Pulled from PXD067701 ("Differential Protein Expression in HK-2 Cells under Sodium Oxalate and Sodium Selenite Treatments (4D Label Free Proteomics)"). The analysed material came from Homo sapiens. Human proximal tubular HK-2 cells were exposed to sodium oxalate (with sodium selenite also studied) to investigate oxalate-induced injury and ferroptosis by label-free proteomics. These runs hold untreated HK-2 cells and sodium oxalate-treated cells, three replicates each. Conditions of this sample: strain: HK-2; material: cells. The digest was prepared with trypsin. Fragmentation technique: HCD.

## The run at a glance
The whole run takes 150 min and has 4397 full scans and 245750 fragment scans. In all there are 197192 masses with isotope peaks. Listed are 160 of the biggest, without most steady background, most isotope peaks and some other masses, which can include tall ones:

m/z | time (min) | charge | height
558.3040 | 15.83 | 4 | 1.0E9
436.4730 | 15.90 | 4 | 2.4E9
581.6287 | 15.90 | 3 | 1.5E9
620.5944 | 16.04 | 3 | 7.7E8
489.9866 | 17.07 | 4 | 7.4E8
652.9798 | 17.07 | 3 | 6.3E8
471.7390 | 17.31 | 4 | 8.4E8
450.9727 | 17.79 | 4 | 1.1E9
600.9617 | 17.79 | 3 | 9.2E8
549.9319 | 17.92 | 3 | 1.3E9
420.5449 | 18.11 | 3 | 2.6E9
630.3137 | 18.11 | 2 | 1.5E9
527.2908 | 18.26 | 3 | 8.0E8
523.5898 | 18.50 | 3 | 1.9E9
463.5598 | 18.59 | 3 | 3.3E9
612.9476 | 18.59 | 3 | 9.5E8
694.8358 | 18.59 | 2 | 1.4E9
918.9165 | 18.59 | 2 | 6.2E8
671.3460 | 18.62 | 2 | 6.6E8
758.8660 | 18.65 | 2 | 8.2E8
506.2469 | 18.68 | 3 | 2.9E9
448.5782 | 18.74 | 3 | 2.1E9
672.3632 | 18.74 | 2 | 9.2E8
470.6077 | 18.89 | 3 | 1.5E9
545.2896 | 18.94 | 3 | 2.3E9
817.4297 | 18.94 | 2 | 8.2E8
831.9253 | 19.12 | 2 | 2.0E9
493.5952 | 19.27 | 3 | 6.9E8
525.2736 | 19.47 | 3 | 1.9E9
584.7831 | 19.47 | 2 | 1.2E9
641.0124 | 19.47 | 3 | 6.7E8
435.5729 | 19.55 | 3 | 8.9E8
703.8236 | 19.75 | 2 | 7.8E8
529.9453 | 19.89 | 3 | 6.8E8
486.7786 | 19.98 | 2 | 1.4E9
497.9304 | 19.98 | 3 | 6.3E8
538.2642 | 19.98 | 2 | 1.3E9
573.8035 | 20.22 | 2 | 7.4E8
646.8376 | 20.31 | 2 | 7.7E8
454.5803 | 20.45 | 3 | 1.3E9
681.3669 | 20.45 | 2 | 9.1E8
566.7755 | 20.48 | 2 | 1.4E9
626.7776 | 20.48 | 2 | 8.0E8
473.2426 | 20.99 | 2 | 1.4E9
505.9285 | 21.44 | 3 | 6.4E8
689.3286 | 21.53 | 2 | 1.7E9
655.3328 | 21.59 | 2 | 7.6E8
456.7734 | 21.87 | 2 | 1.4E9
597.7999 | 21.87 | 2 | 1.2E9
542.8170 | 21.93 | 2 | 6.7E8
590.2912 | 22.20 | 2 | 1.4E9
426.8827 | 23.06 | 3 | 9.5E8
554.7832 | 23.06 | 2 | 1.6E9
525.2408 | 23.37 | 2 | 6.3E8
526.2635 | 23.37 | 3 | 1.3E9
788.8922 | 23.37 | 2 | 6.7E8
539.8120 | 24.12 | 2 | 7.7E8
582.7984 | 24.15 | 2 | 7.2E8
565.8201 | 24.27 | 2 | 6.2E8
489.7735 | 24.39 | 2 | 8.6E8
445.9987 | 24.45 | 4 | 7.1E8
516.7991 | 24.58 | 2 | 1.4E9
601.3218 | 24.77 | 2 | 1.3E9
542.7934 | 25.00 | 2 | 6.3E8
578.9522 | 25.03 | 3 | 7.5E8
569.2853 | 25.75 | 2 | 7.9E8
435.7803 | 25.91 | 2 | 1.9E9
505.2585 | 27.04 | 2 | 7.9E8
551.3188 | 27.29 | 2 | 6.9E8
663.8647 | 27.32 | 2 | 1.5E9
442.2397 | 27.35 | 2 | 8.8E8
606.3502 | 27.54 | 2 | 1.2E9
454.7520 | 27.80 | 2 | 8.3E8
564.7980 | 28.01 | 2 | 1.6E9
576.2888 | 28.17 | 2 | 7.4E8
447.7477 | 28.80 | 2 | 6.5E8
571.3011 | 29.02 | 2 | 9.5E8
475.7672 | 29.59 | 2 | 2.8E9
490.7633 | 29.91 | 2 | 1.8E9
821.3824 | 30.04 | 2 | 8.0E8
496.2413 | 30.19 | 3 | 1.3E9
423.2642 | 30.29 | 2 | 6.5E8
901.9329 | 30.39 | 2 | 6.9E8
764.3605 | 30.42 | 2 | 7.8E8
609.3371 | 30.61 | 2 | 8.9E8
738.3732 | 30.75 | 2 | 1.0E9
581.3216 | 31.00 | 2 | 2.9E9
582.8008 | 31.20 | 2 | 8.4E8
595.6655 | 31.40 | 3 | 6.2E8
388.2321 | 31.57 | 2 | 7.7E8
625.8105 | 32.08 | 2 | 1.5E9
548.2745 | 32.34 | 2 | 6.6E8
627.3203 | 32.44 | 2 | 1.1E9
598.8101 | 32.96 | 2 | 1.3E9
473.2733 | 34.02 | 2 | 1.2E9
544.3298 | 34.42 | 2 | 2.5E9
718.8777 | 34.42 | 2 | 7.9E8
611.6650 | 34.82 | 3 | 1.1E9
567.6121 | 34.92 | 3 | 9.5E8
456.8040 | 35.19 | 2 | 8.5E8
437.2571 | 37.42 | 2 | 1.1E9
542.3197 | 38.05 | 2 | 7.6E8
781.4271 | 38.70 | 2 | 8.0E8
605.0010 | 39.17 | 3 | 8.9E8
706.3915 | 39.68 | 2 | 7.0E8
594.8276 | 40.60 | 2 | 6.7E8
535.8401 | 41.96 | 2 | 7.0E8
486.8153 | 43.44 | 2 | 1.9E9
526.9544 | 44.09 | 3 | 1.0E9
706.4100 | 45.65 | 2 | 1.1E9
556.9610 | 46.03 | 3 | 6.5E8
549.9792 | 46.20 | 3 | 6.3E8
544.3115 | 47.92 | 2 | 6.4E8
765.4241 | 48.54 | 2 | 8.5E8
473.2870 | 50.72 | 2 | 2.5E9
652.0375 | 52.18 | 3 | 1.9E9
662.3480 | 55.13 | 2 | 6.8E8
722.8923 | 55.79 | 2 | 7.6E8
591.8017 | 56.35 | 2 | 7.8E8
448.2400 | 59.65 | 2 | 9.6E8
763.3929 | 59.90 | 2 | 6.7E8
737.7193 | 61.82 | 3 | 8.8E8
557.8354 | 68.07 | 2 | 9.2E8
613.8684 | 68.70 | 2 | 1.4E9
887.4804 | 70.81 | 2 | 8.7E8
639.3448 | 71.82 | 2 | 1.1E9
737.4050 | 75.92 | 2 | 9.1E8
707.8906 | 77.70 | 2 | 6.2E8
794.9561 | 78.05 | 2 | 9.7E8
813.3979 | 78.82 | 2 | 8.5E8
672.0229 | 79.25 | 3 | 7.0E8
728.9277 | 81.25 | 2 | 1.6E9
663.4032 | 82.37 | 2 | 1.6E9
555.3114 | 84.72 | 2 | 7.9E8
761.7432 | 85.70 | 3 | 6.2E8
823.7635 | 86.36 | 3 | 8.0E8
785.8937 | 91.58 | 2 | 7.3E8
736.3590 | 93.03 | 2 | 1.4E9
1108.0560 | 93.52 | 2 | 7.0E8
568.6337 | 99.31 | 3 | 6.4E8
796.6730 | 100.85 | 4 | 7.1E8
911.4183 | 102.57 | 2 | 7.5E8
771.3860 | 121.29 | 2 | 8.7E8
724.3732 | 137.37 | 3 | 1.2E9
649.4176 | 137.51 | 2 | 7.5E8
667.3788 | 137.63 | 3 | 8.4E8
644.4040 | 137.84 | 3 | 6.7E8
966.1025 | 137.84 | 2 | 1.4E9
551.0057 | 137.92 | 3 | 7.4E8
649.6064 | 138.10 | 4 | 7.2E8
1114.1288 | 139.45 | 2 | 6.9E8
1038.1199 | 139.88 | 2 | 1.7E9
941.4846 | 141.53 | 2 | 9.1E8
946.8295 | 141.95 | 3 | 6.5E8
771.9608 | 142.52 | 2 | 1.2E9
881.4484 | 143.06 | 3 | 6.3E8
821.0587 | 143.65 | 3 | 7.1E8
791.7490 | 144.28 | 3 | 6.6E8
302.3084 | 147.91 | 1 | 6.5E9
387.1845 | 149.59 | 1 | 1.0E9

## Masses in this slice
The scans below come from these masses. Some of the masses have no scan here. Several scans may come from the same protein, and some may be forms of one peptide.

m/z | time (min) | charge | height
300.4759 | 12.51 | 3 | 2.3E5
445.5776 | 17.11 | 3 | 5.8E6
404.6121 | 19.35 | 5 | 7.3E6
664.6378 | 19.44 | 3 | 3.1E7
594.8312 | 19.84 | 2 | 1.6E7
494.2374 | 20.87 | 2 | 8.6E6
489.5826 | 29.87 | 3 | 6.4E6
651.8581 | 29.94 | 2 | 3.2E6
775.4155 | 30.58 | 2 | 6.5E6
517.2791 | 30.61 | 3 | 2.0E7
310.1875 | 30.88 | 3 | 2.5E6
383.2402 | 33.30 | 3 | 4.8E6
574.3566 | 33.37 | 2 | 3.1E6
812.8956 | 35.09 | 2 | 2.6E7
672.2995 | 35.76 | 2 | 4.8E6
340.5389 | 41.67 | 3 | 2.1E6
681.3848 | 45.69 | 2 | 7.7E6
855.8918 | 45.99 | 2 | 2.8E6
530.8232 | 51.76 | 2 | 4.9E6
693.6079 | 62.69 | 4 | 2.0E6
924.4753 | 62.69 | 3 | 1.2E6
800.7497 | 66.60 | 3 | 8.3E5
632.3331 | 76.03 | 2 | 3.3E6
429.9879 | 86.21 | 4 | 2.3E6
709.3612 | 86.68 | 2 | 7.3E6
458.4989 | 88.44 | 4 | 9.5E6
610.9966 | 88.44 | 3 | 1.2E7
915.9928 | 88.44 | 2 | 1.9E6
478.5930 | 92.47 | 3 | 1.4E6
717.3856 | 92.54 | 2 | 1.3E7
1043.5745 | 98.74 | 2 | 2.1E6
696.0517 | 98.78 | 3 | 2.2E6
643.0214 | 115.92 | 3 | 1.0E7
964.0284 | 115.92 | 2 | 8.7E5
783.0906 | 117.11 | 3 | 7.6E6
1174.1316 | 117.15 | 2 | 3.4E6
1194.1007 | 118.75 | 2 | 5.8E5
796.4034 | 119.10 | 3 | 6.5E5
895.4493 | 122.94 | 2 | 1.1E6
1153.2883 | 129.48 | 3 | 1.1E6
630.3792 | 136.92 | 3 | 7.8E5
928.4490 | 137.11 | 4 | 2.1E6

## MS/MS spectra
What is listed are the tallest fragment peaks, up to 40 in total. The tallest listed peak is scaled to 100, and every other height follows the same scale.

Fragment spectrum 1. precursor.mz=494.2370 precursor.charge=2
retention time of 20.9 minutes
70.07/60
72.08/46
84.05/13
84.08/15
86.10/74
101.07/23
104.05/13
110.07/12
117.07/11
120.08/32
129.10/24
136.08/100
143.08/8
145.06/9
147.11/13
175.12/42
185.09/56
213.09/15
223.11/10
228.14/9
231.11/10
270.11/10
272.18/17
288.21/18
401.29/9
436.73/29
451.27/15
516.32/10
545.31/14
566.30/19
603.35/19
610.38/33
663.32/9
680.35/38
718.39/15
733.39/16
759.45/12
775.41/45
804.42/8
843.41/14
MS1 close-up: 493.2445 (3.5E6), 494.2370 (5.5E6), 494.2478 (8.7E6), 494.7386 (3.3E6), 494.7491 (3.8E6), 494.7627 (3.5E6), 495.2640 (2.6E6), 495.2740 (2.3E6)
Proposed peptides:
- GSYNDYLR 0.99
Protein: RNA-binding protein 14 (RBM14, Q96PK6)
Peak annotations:
imm Y 136.08
imm L/I 86.10
y1 175.12
y5 680.35
y4 566.30
y2 288.21
y3 451.27
y6 843.41
a2 117.07
y5-NH3 663.32
b2 145.06

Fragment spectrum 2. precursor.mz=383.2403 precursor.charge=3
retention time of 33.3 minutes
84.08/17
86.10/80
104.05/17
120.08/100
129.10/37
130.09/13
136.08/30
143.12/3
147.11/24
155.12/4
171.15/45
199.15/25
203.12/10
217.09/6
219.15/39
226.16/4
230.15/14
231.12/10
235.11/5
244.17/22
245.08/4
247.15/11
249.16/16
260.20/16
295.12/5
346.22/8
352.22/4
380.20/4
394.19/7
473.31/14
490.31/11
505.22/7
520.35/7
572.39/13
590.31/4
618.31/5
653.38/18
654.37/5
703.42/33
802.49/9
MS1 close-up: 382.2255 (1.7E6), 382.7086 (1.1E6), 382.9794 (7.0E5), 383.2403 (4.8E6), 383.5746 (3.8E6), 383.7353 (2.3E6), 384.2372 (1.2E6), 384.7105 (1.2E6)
Proposed peptides:
- FVVVMVTKPK 0.99
Protein: UV excision repair protein RAD23 homolog B (RAD23B, P54727)
Peak annotations:
imm F 120.08
internal-VV-CO 171.15
a2 219.15
y1-H2O 129.10
y6 703.42
internal-VV 199.15
y1 147.11
y2 244.17
imm M 104.05
imm K-NH3 84.08
y4 473.31
internal-TK 230.15
y5 572.39
y1-NH3 130.09
b2 247.15
internal-VM 231.12
internal-VM-CO 203.12
y7 802.49
b3 346.22
y6 2+ 352.22
y2-H2O 226.16

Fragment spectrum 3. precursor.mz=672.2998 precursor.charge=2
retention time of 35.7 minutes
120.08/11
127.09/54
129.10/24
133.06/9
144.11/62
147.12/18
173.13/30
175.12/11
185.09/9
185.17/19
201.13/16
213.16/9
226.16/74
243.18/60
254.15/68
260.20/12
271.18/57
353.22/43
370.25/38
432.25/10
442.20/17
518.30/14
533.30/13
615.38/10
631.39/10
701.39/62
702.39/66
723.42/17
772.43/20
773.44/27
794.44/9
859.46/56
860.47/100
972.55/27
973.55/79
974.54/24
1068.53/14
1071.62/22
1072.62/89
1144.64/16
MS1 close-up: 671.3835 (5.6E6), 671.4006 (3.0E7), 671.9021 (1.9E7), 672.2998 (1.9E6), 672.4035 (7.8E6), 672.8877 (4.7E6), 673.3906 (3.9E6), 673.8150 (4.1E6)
Proposed peptides:
- DC(cam)C(cam)NYITELR 0.85
- something else 0.15
Protein: Complement C3 (C3, P01024)
Peak annotations:
y2-NH3 271.18
y8 1068.53
y4 518.30
y1 175.12
y5 631.39
y6 794.44

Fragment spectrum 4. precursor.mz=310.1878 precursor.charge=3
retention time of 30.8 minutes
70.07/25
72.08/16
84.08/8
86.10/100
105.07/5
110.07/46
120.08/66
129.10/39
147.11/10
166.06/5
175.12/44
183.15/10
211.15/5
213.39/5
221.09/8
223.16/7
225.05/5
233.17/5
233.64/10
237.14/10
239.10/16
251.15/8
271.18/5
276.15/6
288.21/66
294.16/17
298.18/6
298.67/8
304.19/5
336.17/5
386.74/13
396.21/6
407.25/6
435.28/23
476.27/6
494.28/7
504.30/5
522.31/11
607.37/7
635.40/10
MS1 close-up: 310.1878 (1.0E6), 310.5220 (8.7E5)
Proposed peptides:
- GVHLSFIR 0.99
Protein: ADP-ribosylation factor GTPase-activating protein 3 (ARFGAP3, Q9NP61) (or a close relative)
Peak annotations:
imm L/I 86.10
imm F 120.08
y2 288.21
imm H 110.07
y1 175.12
a2 129.10
y3 435.28
b3 294.16
imm V 72.08
y4 522.31
y5 635.40
internal-VH 237.14
internal-HL 251.15
internal-HL-CO 223.16
b5 494.28
b3-H2O 276.15
b4 407.25
b5-H2O 476.27
y4-H2O 504.30
y2-NH3 271.18

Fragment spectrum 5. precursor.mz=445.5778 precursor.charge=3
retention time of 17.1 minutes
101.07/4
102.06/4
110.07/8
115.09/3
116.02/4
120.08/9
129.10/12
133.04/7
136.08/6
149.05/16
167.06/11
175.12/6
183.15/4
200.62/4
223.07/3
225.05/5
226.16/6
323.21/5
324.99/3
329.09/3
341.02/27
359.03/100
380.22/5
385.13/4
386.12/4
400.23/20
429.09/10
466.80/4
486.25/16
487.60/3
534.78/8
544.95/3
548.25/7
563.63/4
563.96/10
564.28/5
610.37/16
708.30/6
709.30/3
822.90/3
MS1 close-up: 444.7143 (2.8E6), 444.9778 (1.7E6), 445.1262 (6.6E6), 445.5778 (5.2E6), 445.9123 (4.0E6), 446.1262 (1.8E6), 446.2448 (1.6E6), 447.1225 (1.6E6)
Proposed peptides:
- QGC(cam)GPPKPLPAGR 0.85
- something else 0.15
Protein: Glypican-4 (GPC4, O75487)
Peak annotations:
y4 400.23
y6 610.37
imm C(cam) 133.04
y1 175.12
y4 2+ 200.62
y9 2+ 466.80
b4-H2O 385.13
b4-NH3 386.12
a1 101.07
b3-NH3 329.09

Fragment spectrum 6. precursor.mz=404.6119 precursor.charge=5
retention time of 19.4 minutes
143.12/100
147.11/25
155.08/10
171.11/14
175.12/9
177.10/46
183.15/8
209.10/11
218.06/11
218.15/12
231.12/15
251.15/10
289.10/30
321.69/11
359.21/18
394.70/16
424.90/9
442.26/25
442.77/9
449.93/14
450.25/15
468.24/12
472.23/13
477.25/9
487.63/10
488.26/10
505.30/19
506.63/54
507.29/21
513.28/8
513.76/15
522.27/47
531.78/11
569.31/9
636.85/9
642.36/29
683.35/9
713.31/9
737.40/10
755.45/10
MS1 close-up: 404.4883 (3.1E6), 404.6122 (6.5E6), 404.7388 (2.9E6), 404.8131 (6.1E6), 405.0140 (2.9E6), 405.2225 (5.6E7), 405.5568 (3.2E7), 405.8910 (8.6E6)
Proposed peptides:
- GFNKNDAPLHEINGDHLK 0.90
Protein: Glypican-4 (GPC4, O75487)
Peak annotations:
a2 177.10
y1 147.11
y9 2+ 531.78
y11 3+ 424.90
y5 569.31
y6 683.35
y11 2+ 636.85

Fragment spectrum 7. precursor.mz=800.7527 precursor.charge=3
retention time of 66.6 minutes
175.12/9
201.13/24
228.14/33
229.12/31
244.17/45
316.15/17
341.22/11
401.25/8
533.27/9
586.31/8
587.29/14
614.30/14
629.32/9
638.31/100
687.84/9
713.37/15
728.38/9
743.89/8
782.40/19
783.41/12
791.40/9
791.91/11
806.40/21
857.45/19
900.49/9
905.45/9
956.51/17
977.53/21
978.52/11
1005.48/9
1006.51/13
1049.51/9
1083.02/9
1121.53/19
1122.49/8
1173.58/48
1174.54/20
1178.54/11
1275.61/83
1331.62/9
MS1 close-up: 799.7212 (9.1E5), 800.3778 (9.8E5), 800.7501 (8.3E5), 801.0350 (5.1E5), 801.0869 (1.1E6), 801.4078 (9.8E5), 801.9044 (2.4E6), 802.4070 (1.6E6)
Proposed peptides:
- DDGEALPAHSGAPLLVEENGAIPK 0.85
- something else 0.15
Protein: Carboxy-terminal domain RNA polymerase II polypeptide A small phosphatase 1 (CTDSP1, Q9GZU7)
Peak annotations:
y2 244.17
y8 857.45
y9 956.51
b14 1331.62
y18 2+ 900.49
y7 728.38

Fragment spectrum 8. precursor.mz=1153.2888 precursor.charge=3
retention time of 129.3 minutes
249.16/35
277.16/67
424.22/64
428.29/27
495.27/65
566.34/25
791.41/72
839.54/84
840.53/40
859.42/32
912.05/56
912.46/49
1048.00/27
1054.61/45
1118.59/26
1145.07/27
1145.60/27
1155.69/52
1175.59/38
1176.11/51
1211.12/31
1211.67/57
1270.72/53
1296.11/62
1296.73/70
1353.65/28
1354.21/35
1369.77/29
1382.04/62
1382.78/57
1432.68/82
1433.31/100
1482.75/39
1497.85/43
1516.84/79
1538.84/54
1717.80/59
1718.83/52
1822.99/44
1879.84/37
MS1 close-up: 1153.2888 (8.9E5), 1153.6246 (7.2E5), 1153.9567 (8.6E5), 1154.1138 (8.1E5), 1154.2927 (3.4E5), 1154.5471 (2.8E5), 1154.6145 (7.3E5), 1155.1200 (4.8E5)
Proposed peptides:
- YLFAVTGN(deam)GLANQGNNPEVQVDTSKPDILILR 0.45
- YLFAVTGNGLAN(deam)QGNNPEVQVDTSKPDILILR 0.30
- YLFAVTGNGLANQGN(deam)NPEVQVDTSKPDILILR 0.05
- something else 0.20
Localization is not certain.
Protein: Glypican-4 (GPC4, O75487), if the peptide is right
Peak annotations for the first candidate:
y7 839.54
b2 277.16
b4 495.27
b3 424.22
y11 1270.72
y10 1155.69
y16 1822.99
y13 1497.85
y21 2+ 1175.59
a2 249.16
y22 2+ 1211.12
y12 1369.77
y20 2+ 1118.59

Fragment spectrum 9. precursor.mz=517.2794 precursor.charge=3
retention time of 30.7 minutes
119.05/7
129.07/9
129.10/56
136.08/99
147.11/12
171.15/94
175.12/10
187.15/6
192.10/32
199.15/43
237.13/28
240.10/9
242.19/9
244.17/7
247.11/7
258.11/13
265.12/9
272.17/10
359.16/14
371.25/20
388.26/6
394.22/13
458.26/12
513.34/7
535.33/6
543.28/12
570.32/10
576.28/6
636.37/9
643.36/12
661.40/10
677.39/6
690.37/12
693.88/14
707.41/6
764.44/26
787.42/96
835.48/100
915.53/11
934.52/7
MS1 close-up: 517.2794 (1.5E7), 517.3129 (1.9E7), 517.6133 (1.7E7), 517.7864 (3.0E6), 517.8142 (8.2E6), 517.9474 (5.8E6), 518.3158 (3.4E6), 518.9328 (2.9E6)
Proposed peptides:
- YTEQLKPFGDVPR 0.99
Protein: Glypican-4 (GPC4, O75487)
Peak annotations:
imm Y 136.08
y7 787.42
a2 237.13
y3 371.25
y12 2+ 693.88
internal-TEQ 359.16
y7 2+ 394.22
y6 690.37
y8 2+ 458.26
y11 2+ 643.36
y2 272.17
y1 175.12
y10-NH3 2+ 570.32
b2 265.12
b2-H2O 247.11

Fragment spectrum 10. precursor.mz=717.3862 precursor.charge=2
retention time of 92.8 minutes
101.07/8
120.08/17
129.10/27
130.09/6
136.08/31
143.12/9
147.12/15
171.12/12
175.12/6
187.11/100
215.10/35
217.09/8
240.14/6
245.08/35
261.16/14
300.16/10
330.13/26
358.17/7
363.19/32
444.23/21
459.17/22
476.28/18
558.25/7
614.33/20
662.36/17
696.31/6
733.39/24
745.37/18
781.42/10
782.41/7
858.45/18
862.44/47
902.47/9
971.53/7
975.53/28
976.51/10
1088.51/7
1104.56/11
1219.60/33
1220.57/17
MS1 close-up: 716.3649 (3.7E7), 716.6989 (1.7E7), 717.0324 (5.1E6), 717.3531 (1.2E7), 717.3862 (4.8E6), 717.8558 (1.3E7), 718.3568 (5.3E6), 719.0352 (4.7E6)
Proposed peptides:
- AVEYLLMGIPGDR 0.99
Protein: UV excision repair protein RAD23 homolog B (RAD23B, P54727)
Peak annotations:
imm Y 136.08
y4 444.23
y6 614.33
y7 745.37
y8 858.45
b2 171.12
b3 300.16
a2 143.12
y9 971.53
y1 175.12
Apparently also in the isolation window: DVDEIEAWISEK/2 at m/z 717.35, with y1 147.12, b2 215.10, b3 330.13, y3 363.19, b4 459.17, y4 476.28, y6 733.39, y7 862.44, y9 1104.56

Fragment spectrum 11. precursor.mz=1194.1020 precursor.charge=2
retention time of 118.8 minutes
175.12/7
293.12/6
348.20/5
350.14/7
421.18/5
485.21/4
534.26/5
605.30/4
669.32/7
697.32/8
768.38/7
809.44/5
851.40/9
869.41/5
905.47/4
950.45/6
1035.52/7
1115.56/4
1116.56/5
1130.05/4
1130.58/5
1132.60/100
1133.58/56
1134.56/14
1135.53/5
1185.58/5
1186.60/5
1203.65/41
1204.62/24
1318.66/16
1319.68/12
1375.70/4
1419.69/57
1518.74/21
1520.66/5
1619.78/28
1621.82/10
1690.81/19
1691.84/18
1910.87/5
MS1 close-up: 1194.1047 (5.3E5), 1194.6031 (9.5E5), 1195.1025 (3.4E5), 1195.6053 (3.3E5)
Proposed peptides:
- ALYEGYATVTDAPPEC(cam)FLTLR 0.99
Protein: Dipeptidyl peptidase 3 (DPP3, Q9NY33)
Peak annotations:
y9 1132.60
y12 1419.69
y10 1203.65
y14 1619.78
y13 1518.74
y15 1690.81
y11 1318.66
b8-H2O 851.40
b6 697.32
internal-YEG 350.14
y8 1035.52
y1 175.12
b7 768.38
b9-H2O 950.45
internal-YE 293.12
y10-NH3 1186.60
b5 534.26
parent-NH3 2+ 1185.58
b3 348.20
y6 809.44
b8 869.41
y9-NH3 1115.56

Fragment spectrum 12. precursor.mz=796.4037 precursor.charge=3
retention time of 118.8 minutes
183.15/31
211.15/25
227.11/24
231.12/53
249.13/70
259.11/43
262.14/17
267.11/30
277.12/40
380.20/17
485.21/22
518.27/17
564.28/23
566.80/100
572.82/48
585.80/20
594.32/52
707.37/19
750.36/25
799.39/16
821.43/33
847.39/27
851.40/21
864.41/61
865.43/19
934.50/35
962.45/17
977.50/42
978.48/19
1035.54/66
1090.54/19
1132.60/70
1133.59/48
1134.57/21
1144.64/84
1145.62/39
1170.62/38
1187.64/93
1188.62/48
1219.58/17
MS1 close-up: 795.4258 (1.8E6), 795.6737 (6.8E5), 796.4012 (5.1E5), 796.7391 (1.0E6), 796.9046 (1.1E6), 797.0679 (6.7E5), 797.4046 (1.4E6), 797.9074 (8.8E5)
Proposed peptides:
- ALYEGYATVTDAPPEC(cam)FLTLR 0.60
- something else 0.40
Protein: Dipeptidyl peptidase 3 (DPP3, Q9NY33), if the peptide is right
Peak annotations:
y9 2+ 566.80
y9 1132.60
y8 1035.54
b8-H2O 851.40
y8 2+ 518.27

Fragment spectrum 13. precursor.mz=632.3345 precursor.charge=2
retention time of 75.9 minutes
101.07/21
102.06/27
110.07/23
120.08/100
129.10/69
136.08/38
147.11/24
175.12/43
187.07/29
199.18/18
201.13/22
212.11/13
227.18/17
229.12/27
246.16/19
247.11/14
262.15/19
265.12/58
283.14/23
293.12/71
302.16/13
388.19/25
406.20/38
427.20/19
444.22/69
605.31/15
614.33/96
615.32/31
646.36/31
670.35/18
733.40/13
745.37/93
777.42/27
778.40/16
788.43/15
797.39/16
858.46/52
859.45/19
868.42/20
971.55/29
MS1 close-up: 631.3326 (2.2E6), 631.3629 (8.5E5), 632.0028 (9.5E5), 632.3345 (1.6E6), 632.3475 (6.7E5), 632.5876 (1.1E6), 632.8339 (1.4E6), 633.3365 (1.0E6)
Compared with scan 10, this peptide measures about 170.10 Da lighter. The peaks in common include that scan's y1, y4, y6, y7, y8 and y9.
Proposed peptides:
- EYLLMGIPGDR 0.99
Protein: UV excision repair protein RAD23 homolog B (RAD23B, P54727)
Peak annotations:
y6 614.33
y7 745.37
b2 293.12
y4 444.22
a2 265.12
y8 858.46
y1 175.12
imm Y 136.08
b3 406.20
y9 971.55
a1 102.06
b3-H2O 388.19
y4-NH3 427.20
internal-LL-CO 199.18
internal-LL 227.18
internal-LMG 302.16

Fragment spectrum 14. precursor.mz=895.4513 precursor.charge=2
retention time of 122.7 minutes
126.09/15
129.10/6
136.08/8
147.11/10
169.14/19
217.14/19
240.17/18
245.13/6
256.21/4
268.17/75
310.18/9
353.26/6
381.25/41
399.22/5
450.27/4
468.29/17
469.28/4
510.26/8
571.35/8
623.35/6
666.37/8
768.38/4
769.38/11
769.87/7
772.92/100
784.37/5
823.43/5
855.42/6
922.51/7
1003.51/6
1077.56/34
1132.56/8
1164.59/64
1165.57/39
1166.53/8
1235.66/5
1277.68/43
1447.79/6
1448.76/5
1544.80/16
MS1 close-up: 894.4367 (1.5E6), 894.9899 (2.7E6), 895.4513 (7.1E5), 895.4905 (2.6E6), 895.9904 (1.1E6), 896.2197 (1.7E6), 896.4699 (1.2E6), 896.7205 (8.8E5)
Proposed peptides:
- EGPFNIESVMDPIDVK 0.60
- something else 0.40
Protein: Glypican-4 (GPC4, O75487) (or a close relative), if the peptide is right
Peak annotations:
y1 147.11
y5 571.35
y10 1132.56
y9 1003.51

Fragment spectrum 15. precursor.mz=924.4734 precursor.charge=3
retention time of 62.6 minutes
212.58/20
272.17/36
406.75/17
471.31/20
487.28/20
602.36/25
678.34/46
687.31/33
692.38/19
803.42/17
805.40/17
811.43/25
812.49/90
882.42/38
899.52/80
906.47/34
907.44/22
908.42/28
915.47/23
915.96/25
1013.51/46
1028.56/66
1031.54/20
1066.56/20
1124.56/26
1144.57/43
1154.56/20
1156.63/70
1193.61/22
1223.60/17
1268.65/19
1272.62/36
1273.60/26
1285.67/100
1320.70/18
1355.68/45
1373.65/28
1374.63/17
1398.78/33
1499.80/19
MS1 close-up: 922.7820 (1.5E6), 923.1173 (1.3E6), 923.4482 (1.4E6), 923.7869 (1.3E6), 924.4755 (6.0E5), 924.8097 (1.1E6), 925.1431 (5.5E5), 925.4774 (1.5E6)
Proposed peptides:
- SVISHSVTSDMQTIEQESPIMAKPR 0.99
Protein: ADP-ribosylation factor GTPase-activating protein 3 (ARFGAP3, Q9NP61)
Peak annotations:
y11 1285.67
y7 812.49
y8 899.52
y10 1156.63
y9 1028.56
b10 1013.51
y2 272.17
b12 1272.62
b13 1373.65
y20 2+ 1124.56
y5 602.36
b8 811.43
y4 471.31
y11-NH3 1268.65
y13 1499.80
b7-H2O 692.38
y7 2+ 406.75

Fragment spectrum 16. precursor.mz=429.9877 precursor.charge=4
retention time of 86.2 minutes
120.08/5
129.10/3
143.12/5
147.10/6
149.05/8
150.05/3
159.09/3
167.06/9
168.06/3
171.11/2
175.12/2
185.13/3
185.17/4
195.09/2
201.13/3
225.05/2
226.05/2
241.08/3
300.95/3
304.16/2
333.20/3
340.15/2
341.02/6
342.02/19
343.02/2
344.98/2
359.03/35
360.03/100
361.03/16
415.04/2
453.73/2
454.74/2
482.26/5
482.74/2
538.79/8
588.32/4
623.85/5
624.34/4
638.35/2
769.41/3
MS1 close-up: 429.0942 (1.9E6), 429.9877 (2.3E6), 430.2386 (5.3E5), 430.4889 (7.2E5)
Proposed peptides:
- EEVLAVLGHELGHWK 0.90
Protein: CAAX prenyl protease 1 homolog (ZMPSTE24, O75844)
Peak annotations:
y9 2+ 538.79
y11 2+ 623.85
y8 2+ 482.26
y10 2+ 588.32
b12 2+ 624.34
y2 333.20
y1-H2O 129.10
imm W 159.09
b2-H2O 241.08
y6 769.41
y7 2+ 453.73
b3-H2O 340.15

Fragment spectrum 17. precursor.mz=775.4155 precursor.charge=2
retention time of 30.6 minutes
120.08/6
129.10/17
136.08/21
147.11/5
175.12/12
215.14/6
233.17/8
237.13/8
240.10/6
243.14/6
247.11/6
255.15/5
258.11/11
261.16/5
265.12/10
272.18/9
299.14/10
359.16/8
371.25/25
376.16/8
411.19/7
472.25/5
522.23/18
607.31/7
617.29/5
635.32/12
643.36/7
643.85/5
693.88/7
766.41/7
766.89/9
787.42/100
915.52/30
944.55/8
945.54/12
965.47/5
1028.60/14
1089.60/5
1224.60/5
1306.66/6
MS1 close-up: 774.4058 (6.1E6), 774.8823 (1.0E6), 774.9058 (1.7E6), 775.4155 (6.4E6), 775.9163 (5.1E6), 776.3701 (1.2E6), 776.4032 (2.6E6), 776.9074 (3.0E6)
Same neutral mass as scan 9, in a different charge state and at about the same time. Shared peaks include that scan's b2, y1, y2, y3, y7, y11 2+ and y12 2+.
Proposed peptides:
- YTEQLKPFGDVPR 0.99
Protein: Glypican-4 (GPC4, O75487)
Peak annotations:
y7 787.42
y8 915.52
y3 371.25
imm Y 136.08
b4 522.23
y9 1028.60
y1 175.12
b5 635.32
internal-EQ 258.11
b2 265.12
y2 272.18
internal-TEQ 359.16
a2 237.13
b3-H2O 376.16
y11 2+ 643.36
a5 607.31
parent-H2O 2+ 766.41
y12 2+ 693.88
b2-H2O 247.11
imm F 120.08
internal-TEQL 472.25
y2-NH3 255.15

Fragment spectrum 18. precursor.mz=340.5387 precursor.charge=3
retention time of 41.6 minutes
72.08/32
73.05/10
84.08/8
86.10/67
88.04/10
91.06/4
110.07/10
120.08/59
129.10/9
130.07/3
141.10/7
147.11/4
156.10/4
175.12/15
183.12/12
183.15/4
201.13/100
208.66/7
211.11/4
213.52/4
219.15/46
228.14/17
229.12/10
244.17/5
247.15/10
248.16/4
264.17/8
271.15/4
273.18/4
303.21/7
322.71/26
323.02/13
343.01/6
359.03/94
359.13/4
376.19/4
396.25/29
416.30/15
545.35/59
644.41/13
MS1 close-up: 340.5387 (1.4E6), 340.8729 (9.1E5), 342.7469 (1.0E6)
Proposed peptides:
- DLFVELKR 0.99
Protein: Glypican-4 (GPC4, O75487)
Peak annotations:
a2 201.13
imm L/I 86.10
imm F 120.08
y4 545.35
internal-FV-CO 219.15
imm V 72.08
y6 2+ 396.25
y5 2+ 322.71
y1 175.12
y3 416.30
y5 644.41
internal-FV 247.15
b2 229.12
a1 88.04
imm K-NH3 84.08
y4-H2O 2+ 264.17
y2 303.21
y3 2+ 208.66
y4 2+ 273.18
b3 376.19
b2-H2O 211.11

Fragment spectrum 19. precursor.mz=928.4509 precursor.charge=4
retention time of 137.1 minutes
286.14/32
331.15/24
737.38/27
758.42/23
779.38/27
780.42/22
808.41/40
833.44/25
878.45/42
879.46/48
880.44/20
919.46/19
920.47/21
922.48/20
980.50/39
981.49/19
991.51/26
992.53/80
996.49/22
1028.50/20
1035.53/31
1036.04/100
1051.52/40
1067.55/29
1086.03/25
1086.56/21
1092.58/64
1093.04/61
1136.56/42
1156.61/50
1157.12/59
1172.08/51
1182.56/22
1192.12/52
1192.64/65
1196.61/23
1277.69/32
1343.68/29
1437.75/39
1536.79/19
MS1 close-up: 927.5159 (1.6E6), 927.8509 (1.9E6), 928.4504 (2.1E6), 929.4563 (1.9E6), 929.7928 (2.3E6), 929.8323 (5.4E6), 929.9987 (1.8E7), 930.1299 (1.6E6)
Proposed peptides:
- YNGKDEVC(cam)LTLYGDGAANQGQIFEAYNMAALWK 0.60
- something else 0.40
Protein: Pyruvate dehydrogenase E1 component subunit alpha, somatic form, mitochondrial (PDHA1, P08559), if the peptide is right
Peak annotations:
y9 1067.55
y7 833.44
y8 996.49

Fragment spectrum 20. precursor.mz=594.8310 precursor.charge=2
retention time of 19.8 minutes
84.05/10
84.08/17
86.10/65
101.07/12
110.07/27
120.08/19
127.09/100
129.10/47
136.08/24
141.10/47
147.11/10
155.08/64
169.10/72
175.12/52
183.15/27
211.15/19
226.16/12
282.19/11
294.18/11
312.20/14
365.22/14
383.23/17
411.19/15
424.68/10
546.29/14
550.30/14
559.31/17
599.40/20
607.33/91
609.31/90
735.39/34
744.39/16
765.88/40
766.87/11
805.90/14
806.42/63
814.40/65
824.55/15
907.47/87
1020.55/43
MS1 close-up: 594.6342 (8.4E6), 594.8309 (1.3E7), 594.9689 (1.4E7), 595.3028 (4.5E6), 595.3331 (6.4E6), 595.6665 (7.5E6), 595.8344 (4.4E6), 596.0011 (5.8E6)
Proposed peptides:
- APLTAQPATYR 0.99
Protein: RNA-binding protein 14 (RBM14, Q96PK6)
Peak annotations:
y5 607.33
y8 907.47
b2 169.10
imm L/I 86.10
y7 806.42
y1 175.12
a2 141.10
y9 1020.55
y6 735.39
internal-PL-CO 183.15
imm Y 136.08
internal-PL 211.15
b4 383.23
y10 2+ 559.31
y10-H2O 2+ 550.30
b4-H2O 365.22
imm Q 101.07
b3 282.19
imm Q-NH3 84.05

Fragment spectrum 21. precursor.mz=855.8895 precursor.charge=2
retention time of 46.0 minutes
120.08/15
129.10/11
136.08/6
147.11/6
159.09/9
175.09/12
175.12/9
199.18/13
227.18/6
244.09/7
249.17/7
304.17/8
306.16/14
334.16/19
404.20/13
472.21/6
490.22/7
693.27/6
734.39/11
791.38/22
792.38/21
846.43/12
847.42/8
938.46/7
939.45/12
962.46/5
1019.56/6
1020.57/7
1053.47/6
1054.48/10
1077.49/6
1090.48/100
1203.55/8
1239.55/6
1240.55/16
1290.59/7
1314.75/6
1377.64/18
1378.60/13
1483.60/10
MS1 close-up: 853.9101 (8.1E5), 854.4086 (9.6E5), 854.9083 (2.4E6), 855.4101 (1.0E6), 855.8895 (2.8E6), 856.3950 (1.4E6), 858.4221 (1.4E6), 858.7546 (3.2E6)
Proposed peptides:
- FWSSLPSNVC(cam)NDER 0.90
Protein: Glypican-4 (GPC4, O75487)
Peak annotations:
y9 1090.48
b2 334.16
y12 1377.64
imm F 120.08
a2 306.16
y1 175.12
imm W 159.09
y10 1203.55
y2 304.17
y11 1290.59
b4-H2O 490.22
y5 693.27

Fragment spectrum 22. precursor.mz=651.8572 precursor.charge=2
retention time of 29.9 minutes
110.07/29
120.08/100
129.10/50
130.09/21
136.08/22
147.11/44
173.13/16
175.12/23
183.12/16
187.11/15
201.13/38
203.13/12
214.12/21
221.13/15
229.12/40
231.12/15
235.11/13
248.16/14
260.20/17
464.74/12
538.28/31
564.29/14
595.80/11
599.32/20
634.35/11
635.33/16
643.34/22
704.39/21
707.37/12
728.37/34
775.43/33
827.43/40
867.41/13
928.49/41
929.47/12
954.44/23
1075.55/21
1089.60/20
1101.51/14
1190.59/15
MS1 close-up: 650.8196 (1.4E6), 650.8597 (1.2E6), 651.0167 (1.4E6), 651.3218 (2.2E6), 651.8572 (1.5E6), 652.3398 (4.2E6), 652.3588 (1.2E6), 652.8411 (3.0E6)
Proposed peptides:
- VNSNLASVEELK 0.85
- something else 0.15
Protein: Pyruvate dehydrogenase E1 component subunit alpha, somatic form, mitochondrial (PDHA1, P08559)
Peak annotations:
y1-H2O 129.10
y1 147.11
y7 775.43
parent-NH3 2+ 643.34
y1-NH3 130.09
b2 214.12
y6 704.39
b6 599.32
y10 1089.60
y2 260.20

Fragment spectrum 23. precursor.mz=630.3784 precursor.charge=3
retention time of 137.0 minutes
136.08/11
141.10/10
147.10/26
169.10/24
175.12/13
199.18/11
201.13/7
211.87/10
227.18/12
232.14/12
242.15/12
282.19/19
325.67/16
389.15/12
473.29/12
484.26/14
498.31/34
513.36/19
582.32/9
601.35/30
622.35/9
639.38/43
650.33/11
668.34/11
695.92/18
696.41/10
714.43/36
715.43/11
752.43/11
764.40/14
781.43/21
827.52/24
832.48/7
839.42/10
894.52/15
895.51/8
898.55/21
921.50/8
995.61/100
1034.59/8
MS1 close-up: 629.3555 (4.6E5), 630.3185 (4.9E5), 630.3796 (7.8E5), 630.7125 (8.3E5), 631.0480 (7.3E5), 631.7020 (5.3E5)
Proposed peptides:
- IQQNPSLLPALLQQIGR 0.99
Protein: UV excision repair protein RAD23 homolog B (RAD23B, P54727)
Peak annotations:
y9 995.61
y6 714.43
y9 2+ 498.31
y5 601.35
internal-PA 169.10
y7 827.52
b7 781.43
y8 898.55
internal-LPA 282.19
b8 894.52
b7-NH3 764.40
b4 484.26
y1 175.12
b2 242.15
internal-LL 227.18
y4 473.29
y2 232.14
b6-H2O 650.33
b6 668.34
internal-LL-CO 199.18
internal-PA-CO 141.10
internal-SL 201.13

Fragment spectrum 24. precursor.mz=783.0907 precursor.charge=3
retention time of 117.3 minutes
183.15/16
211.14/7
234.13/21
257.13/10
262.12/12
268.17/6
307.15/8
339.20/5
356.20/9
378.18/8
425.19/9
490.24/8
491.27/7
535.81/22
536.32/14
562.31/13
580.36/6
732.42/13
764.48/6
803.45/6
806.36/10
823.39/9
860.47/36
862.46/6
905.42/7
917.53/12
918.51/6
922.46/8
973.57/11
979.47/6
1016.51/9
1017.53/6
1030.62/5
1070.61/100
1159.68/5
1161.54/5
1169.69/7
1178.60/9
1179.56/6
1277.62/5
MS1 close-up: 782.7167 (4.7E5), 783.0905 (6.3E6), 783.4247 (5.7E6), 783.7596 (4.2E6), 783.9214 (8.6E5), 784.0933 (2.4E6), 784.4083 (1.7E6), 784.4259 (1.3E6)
Proposed peptides:
- NFYGGNGIVGAQVPLGAGIALAC(cam)K 0.99
Protein: Pyruvate dehydrogenase E1 component subunit alpha, somatic form, mitochondrial (PDHA1, P08559)
Peak annotations:
y11 1070.61
y9 860.47
y11 2+ 535.81
a2 234.13
internal-PL-CO 183.15
y5 562.31
y7 732.42
b2 262.12
y10 973.57
internal-GAQ 257.13
b8-NH3 806.36
b3 425.19
internal-VGAQ 356.20
b8 823.39
y3 378.18
y2 307.15
b9 922.46
b9-NH3 905.42
y4 491.27
internal-PL 211.14
y12 1169.69
y8 803.45
b10 979.47
b13 1277.62
b12-NH3 1161.54
internal-PLGA 339.20

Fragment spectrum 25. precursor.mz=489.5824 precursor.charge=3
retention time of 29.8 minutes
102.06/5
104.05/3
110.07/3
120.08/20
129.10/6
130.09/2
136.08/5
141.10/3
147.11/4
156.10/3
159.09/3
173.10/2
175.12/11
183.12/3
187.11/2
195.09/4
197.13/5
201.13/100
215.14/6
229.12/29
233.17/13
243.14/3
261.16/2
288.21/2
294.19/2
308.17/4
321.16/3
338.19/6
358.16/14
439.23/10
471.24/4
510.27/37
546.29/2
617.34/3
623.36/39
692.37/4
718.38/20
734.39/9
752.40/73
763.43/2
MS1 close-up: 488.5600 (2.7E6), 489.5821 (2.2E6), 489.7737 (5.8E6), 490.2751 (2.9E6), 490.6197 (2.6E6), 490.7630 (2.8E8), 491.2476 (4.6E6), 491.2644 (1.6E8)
Proposed peptides:
- GHLYMQNSELFK 0.75
- something else 0.25
Protein: Glypican-4 (GPC4, O75487), if the peptide is right
Peak annotations:
y5 623.36
imm F 120.08
y1-H2O 129.10
imm Y 136.08
imm E 102.06
b3 308.17
b4 471.24
y1 147.11
b2 195.09
imm H 110.07
imm M 104.05
y2 294.19
y1-NH3 130.09

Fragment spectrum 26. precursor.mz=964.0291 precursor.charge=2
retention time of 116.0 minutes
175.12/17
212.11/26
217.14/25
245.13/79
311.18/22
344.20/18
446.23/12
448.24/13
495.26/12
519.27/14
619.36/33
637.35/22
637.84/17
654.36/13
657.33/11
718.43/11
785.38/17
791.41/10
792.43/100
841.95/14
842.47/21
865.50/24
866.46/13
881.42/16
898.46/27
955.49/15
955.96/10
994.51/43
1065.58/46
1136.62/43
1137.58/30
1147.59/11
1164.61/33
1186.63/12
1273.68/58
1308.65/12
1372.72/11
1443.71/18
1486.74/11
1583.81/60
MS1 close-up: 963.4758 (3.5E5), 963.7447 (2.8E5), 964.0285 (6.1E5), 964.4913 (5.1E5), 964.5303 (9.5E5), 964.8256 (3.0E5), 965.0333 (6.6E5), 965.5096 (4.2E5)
Proposed peptides:
- PFVPNVHAAEFVPSFLR 0.99
Protein: Isoform 2 of Eukaryotic peptide chain release factor GTP-binding subunit ERF3A (GSPT1, P15170-2) (or a close relative)
Peak annotations:
y14 2+ 792.43
b2 245.13
y14 1583.81
y11 1273.68
y9 1065.58
y10 1136.62
y5 619.36
internal-PN 212.11
a2 217.14
y7 865.50
internal-VPN 311.18
y11 2+ 637.35
b3 344.20
y1 175.12
parent-NH3 2+ 955.49
internal-PNVHA 519.27
y15 2+ 841.95
b6 654.36
b12 1308.65
y12 1372.72
y6 718.43
b7 791.41

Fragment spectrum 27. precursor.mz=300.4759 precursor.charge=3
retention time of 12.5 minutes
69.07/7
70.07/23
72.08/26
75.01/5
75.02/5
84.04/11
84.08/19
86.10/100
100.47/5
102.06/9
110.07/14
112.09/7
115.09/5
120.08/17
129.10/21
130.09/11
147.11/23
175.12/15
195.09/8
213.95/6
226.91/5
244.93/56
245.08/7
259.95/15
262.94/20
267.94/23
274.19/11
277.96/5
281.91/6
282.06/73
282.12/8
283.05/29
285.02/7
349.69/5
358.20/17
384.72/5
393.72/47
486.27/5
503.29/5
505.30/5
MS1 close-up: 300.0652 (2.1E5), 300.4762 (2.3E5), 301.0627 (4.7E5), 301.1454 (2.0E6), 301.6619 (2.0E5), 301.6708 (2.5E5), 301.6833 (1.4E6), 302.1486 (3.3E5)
Proposed peptides: unidentified

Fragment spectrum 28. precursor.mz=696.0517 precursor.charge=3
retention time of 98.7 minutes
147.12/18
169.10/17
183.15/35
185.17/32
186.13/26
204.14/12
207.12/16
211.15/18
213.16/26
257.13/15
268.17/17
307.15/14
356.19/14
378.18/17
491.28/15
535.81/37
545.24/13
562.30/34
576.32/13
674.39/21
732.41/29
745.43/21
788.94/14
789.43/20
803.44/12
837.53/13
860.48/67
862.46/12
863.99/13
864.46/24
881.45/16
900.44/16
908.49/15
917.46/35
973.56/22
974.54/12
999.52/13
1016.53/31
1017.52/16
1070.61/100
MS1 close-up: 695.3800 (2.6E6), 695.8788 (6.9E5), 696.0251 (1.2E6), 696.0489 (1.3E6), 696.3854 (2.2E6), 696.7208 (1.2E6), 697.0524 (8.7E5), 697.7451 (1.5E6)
Compared with scan 24, this peptide measures about 261.12 Da lighter. The peaks in common include scan 24's y4, y5, y7, y8, y9, y10, y11 and y11 2+.
Proposed peptides:
- YGGNGIVGAQVPLGAGIALAC(cam)K 0.90
Protein: Pyruvate dehydrogenase E1 component subunit alpha, somatic form, mitochondrial (PDHA1, P08559)
Peak annotations:
y11 1070.61
y9 860.48
y11 2+ 535.81
b10 917.46
internal-PL-CO 183.15
y5 562.30
internal-IV-CO 185.17
b11 1016.53
y7 732.41
internal-IV 213.16
y10 973.56
internal-PL 211.15
y1 147.12
internal-PLG 268.17
y3 378.18
b10-NH3 900.44
y4 491.28
internal-GAQ 257.13
y2 307.15
internal-VGAQ 356.19
b6-NH3 545.24
b11-NH3 999.52
y8 803.44

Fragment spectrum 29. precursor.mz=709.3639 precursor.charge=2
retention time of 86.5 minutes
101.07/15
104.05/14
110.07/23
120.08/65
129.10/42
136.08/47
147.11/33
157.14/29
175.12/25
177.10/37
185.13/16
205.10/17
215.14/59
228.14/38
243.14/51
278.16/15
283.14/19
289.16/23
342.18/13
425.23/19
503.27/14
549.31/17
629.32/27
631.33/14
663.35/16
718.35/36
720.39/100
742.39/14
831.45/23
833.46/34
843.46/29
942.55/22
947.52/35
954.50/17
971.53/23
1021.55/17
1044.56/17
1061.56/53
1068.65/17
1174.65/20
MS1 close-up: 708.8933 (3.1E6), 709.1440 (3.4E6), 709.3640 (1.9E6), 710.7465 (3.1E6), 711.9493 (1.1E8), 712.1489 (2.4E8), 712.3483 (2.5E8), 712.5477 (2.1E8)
Proposed peptides:
- GFNQQTLGFFMK 0.99
Protein: CAAX prenyl protease 1 homolog (ZMPSTE24, O75844)
Peak annotations:
imm F 120.08
y1-H2O 129.10
a2 177.10
y1 147.11
y7 843.46
y5 629.32
y3 425.23
b2 205.10
y8-NH3 954.50
imm Q 101.07
y2 278.16
imm M 104.05
y6 742.39

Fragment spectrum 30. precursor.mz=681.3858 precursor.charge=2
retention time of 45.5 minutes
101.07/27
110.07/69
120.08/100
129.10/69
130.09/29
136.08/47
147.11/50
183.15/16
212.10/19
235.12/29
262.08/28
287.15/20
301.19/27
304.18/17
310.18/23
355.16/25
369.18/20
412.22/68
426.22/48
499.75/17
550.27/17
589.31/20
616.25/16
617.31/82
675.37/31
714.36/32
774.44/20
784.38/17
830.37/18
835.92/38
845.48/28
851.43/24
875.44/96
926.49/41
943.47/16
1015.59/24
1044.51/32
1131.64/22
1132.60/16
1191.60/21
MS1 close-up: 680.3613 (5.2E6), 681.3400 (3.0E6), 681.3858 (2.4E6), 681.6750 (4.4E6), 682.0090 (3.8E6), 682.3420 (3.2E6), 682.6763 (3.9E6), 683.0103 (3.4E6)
Proposed peptides:
- FAQGLAVAGDVVSK 0.85
- something else 0.15
Protein: Glypican-4 (GPC4, O75487)
Peak annotations:
imm F 120.08
y1-H2O 129.10
y1 147.11
y7 675.37
y1-NH3 130.09
y9 845.48
imm Q 101.07
y11 1015.59
y8 774.44

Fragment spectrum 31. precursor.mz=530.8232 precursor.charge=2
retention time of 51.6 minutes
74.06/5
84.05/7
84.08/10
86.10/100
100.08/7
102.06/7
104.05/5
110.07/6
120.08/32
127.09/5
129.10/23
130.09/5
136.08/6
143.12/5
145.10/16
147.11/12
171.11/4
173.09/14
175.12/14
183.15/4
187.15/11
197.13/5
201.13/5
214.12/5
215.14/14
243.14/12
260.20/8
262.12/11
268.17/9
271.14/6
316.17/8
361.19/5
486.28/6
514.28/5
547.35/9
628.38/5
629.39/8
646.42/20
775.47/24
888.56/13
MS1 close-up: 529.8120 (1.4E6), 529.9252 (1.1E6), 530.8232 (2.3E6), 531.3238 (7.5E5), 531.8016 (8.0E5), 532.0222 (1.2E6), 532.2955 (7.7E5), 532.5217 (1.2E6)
Proposed peptides:
- ATLEVSSIIK 0.99
Protein: ADP-ribosylation factor GTPase-activating protein 3 (ARFGAP3, Q9NP61)
Peak annotations:
imm L/I 86.10
y7 775.47
y1-H2O 129.10
y6 646.42
a2 145.10
internal-TL 215.14
b2 173.09
y8 888.56
y1 147.11
internal-LE 243.14
internal-TL-CO 187.15
imm K-NH3 84.08
b3-H2O 268.17
y5 547.35
y6-NH3 629.39
y2 260.20
imm E 102.06
imm E-H2O 84.05
internal-SI 201.13
imm T 74.06
y1-NH3 130.09
internal-TL-H2O 197.13

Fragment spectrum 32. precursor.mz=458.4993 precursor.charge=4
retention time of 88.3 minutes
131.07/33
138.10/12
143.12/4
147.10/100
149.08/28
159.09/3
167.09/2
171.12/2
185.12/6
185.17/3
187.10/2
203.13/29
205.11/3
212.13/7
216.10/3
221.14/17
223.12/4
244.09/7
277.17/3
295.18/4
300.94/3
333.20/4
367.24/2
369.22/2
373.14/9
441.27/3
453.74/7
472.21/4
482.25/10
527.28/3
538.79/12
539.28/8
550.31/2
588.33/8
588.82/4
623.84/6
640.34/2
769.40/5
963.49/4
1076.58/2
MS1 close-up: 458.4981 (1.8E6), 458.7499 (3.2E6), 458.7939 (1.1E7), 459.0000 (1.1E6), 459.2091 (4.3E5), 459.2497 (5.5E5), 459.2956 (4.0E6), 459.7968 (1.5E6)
Compared with scan 16, this peptide measures about 114.05 Da heavier. Shared peaks include scan 16's y2, y6, y7 2+, y8 2+, y9 2+, y10 2+ and y11 2+.
Proposed peptides:
- NEEVLAVLGHELGHWK 0.99
Protein: CAAX prenyl protease 1 homolog (ZMPSTE24, O75844)
Peak annotations:
y9 2+ 538.79
y8 2+ 482.25
b3 373.14
y10 2+ 588.33
b2 244.09
y7 2+ 453.74
y11 2+ 623.84
y6 769.40
y8 963.49
b4 472.21
y2 333.20
imm W 159.09
a2 216.10
y4 527.28
y9 1076.58

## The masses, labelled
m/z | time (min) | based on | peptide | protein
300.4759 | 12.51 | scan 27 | unknown | -
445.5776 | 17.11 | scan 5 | QGC(cam)GPPKPLPAGR | GPC4
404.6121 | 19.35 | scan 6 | GFNKNDAPLHEINGDHLK | GPC4
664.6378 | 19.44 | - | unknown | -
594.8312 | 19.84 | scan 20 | APLTAQPATYR | RBM14
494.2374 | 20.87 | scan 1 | GSYNDYLR | RBM14
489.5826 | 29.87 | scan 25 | GHLYMQNSELFK (uncertain) | GPC4, if the peptide is right
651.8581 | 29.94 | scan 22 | VNSNLASVEELK | PDHA1
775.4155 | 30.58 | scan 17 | YTEQLKPFGDVPR | GPC4
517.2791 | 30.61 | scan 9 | YTEQLKPFGDVPR | GPC4
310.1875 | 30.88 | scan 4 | GVHLSFIR | ARFGAP3 (or a close relative)
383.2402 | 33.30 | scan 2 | FVVVMVTKPK | RAD23B
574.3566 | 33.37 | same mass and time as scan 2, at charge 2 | FVVVMVTKPK | RAD23B
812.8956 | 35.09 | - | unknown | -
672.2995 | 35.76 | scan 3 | DC(cam)C(cam)NYITELR | C3
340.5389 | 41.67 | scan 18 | DLFVELKR | GPC4
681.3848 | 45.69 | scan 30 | FAQGLAVAGDVVSK | GPC4
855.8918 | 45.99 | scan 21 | FWSSLPSNVC(cam)NDER | GPC4
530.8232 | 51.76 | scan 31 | ATLEVSSIIK | ARFGAP3
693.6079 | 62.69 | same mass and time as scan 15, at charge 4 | SVISHSVTSDMQTIEQESPIMAKPR | ARFGAP3
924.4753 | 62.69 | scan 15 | SVISHSVTSDMQTIEQESPIMAKPR | ARFGAP3
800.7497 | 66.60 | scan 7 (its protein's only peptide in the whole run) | DDGEALPAHSGAPLLVEENGAIPK | CTDSP1 (rests on one peptide)
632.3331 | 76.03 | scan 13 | EYLLMGIPGDR | RAD23B
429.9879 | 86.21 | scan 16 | EEVLAVLGHELGHWK | ZMPSTE24
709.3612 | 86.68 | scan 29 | GFNQQTLGFFMK | ZMPSTE24
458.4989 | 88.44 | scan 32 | NEEVLAVLGHELGHWK | ZMPSTE24
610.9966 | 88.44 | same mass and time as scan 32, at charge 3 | NEEVLAVLGHELGHWK | ZMPSTE24
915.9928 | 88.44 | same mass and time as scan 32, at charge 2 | NEEVLAVLGHELGHWK | ZMPSTE24
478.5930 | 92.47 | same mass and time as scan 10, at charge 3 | AVEYLLMGIPGDR | RAD23B
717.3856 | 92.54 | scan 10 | AVEYLLMGIPGDR | RAD23B
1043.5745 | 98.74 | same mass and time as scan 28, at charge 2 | YGGNGIVGAQVPLGAGIALAC(cam)K | PDHA1
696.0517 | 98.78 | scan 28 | YGGNGIVGAQVPLGAGIALAC(cam)K | PDHA1
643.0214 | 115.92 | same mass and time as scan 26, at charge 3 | PFVPNVHAAEFVPSFLR | GSPT1 (or a close relative)
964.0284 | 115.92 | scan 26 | PFVPNVHAAEFVPSFLR | GSPT1 (or a close relative)
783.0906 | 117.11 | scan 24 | NFYGGNGIVGAQVPLGAGIALAC(cam)K | PDHA1
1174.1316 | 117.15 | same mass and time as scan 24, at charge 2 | NFYGGNGIVGAQVPLGAGIALAC(cam)K | PDHA1
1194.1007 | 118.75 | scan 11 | ALYEGYATVTDAPPEC(cam)FLTLR | DPP3
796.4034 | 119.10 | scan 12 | ALYEGYATVTDAPPEC(cam)FLTLR (uncertain) | DPP3, if the peptide is right
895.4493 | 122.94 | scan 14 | EGPFNIESVMDPIDVK (uncertain) | GPC4 (or a close relative), if the peptide is right
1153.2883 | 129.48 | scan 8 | YLFAVTGN(deam)GLANQGNNPEVQVDTSKPDILILR (only a guess) | GPC4, if the peptide is right
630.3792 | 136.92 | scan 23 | IQQNPSLLPALLQQIGR | RAD23B
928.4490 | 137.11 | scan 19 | YNGKDEVC(cam)LTLYGDGAANQGQIFEAYNMAALWK (uncertain) | PDHA1, if the peptide is right

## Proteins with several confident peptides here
- Scans 1 and 20: 2 peptides of RNA-binding protein 14 (RBM14, Q96PK6). These scans cover residues 228-238 and 650-657 of its 669 residues.
- Scans 2, 10, 13 and 23: 4 peptides of UV excision repair protein RAD23 homolog B (RAD23B, P54727). These scans cover residues 69-78, 221-233 and 292-308 of its 409 residues.
- Scans 4, 15 and 31: 3 peptides of ADP-ribosylation factor GTPase-activating protein 3 (ARFGAP3, Q9NP61). These scans cover residues 56-63, 206-215 and 314-338 of its 516 residues. 1 of the peptides could also come from a close relative.
- Scans 5, 6, 9, 17, 18, 21 and 30: 6 peptides of Glypican-4 (GPC4, O75487). These scans cover residues 41-58, 141-148, 193-205, 221-234, 339-351 and 399-412 of its 556 residues. Scans 8, 14 and 25 may belong here too.
- Scans 16, 29 and 32: 3 peptides of CAAX prenyl protease 1 homolog (ZMPSTE24, O75844). These scans cover residues 154-165 and 326-341 of its 475 residues.
- Scans 22, 24 and 28: 3 peptides of Pyruvate dehydrogenase E1 component subunit alpha, somatic form, mitochondrial (PDHA1, P08559). These scans cover residues 159-182 and 325-336 of its 390 residues. Scan 19 may belong here too.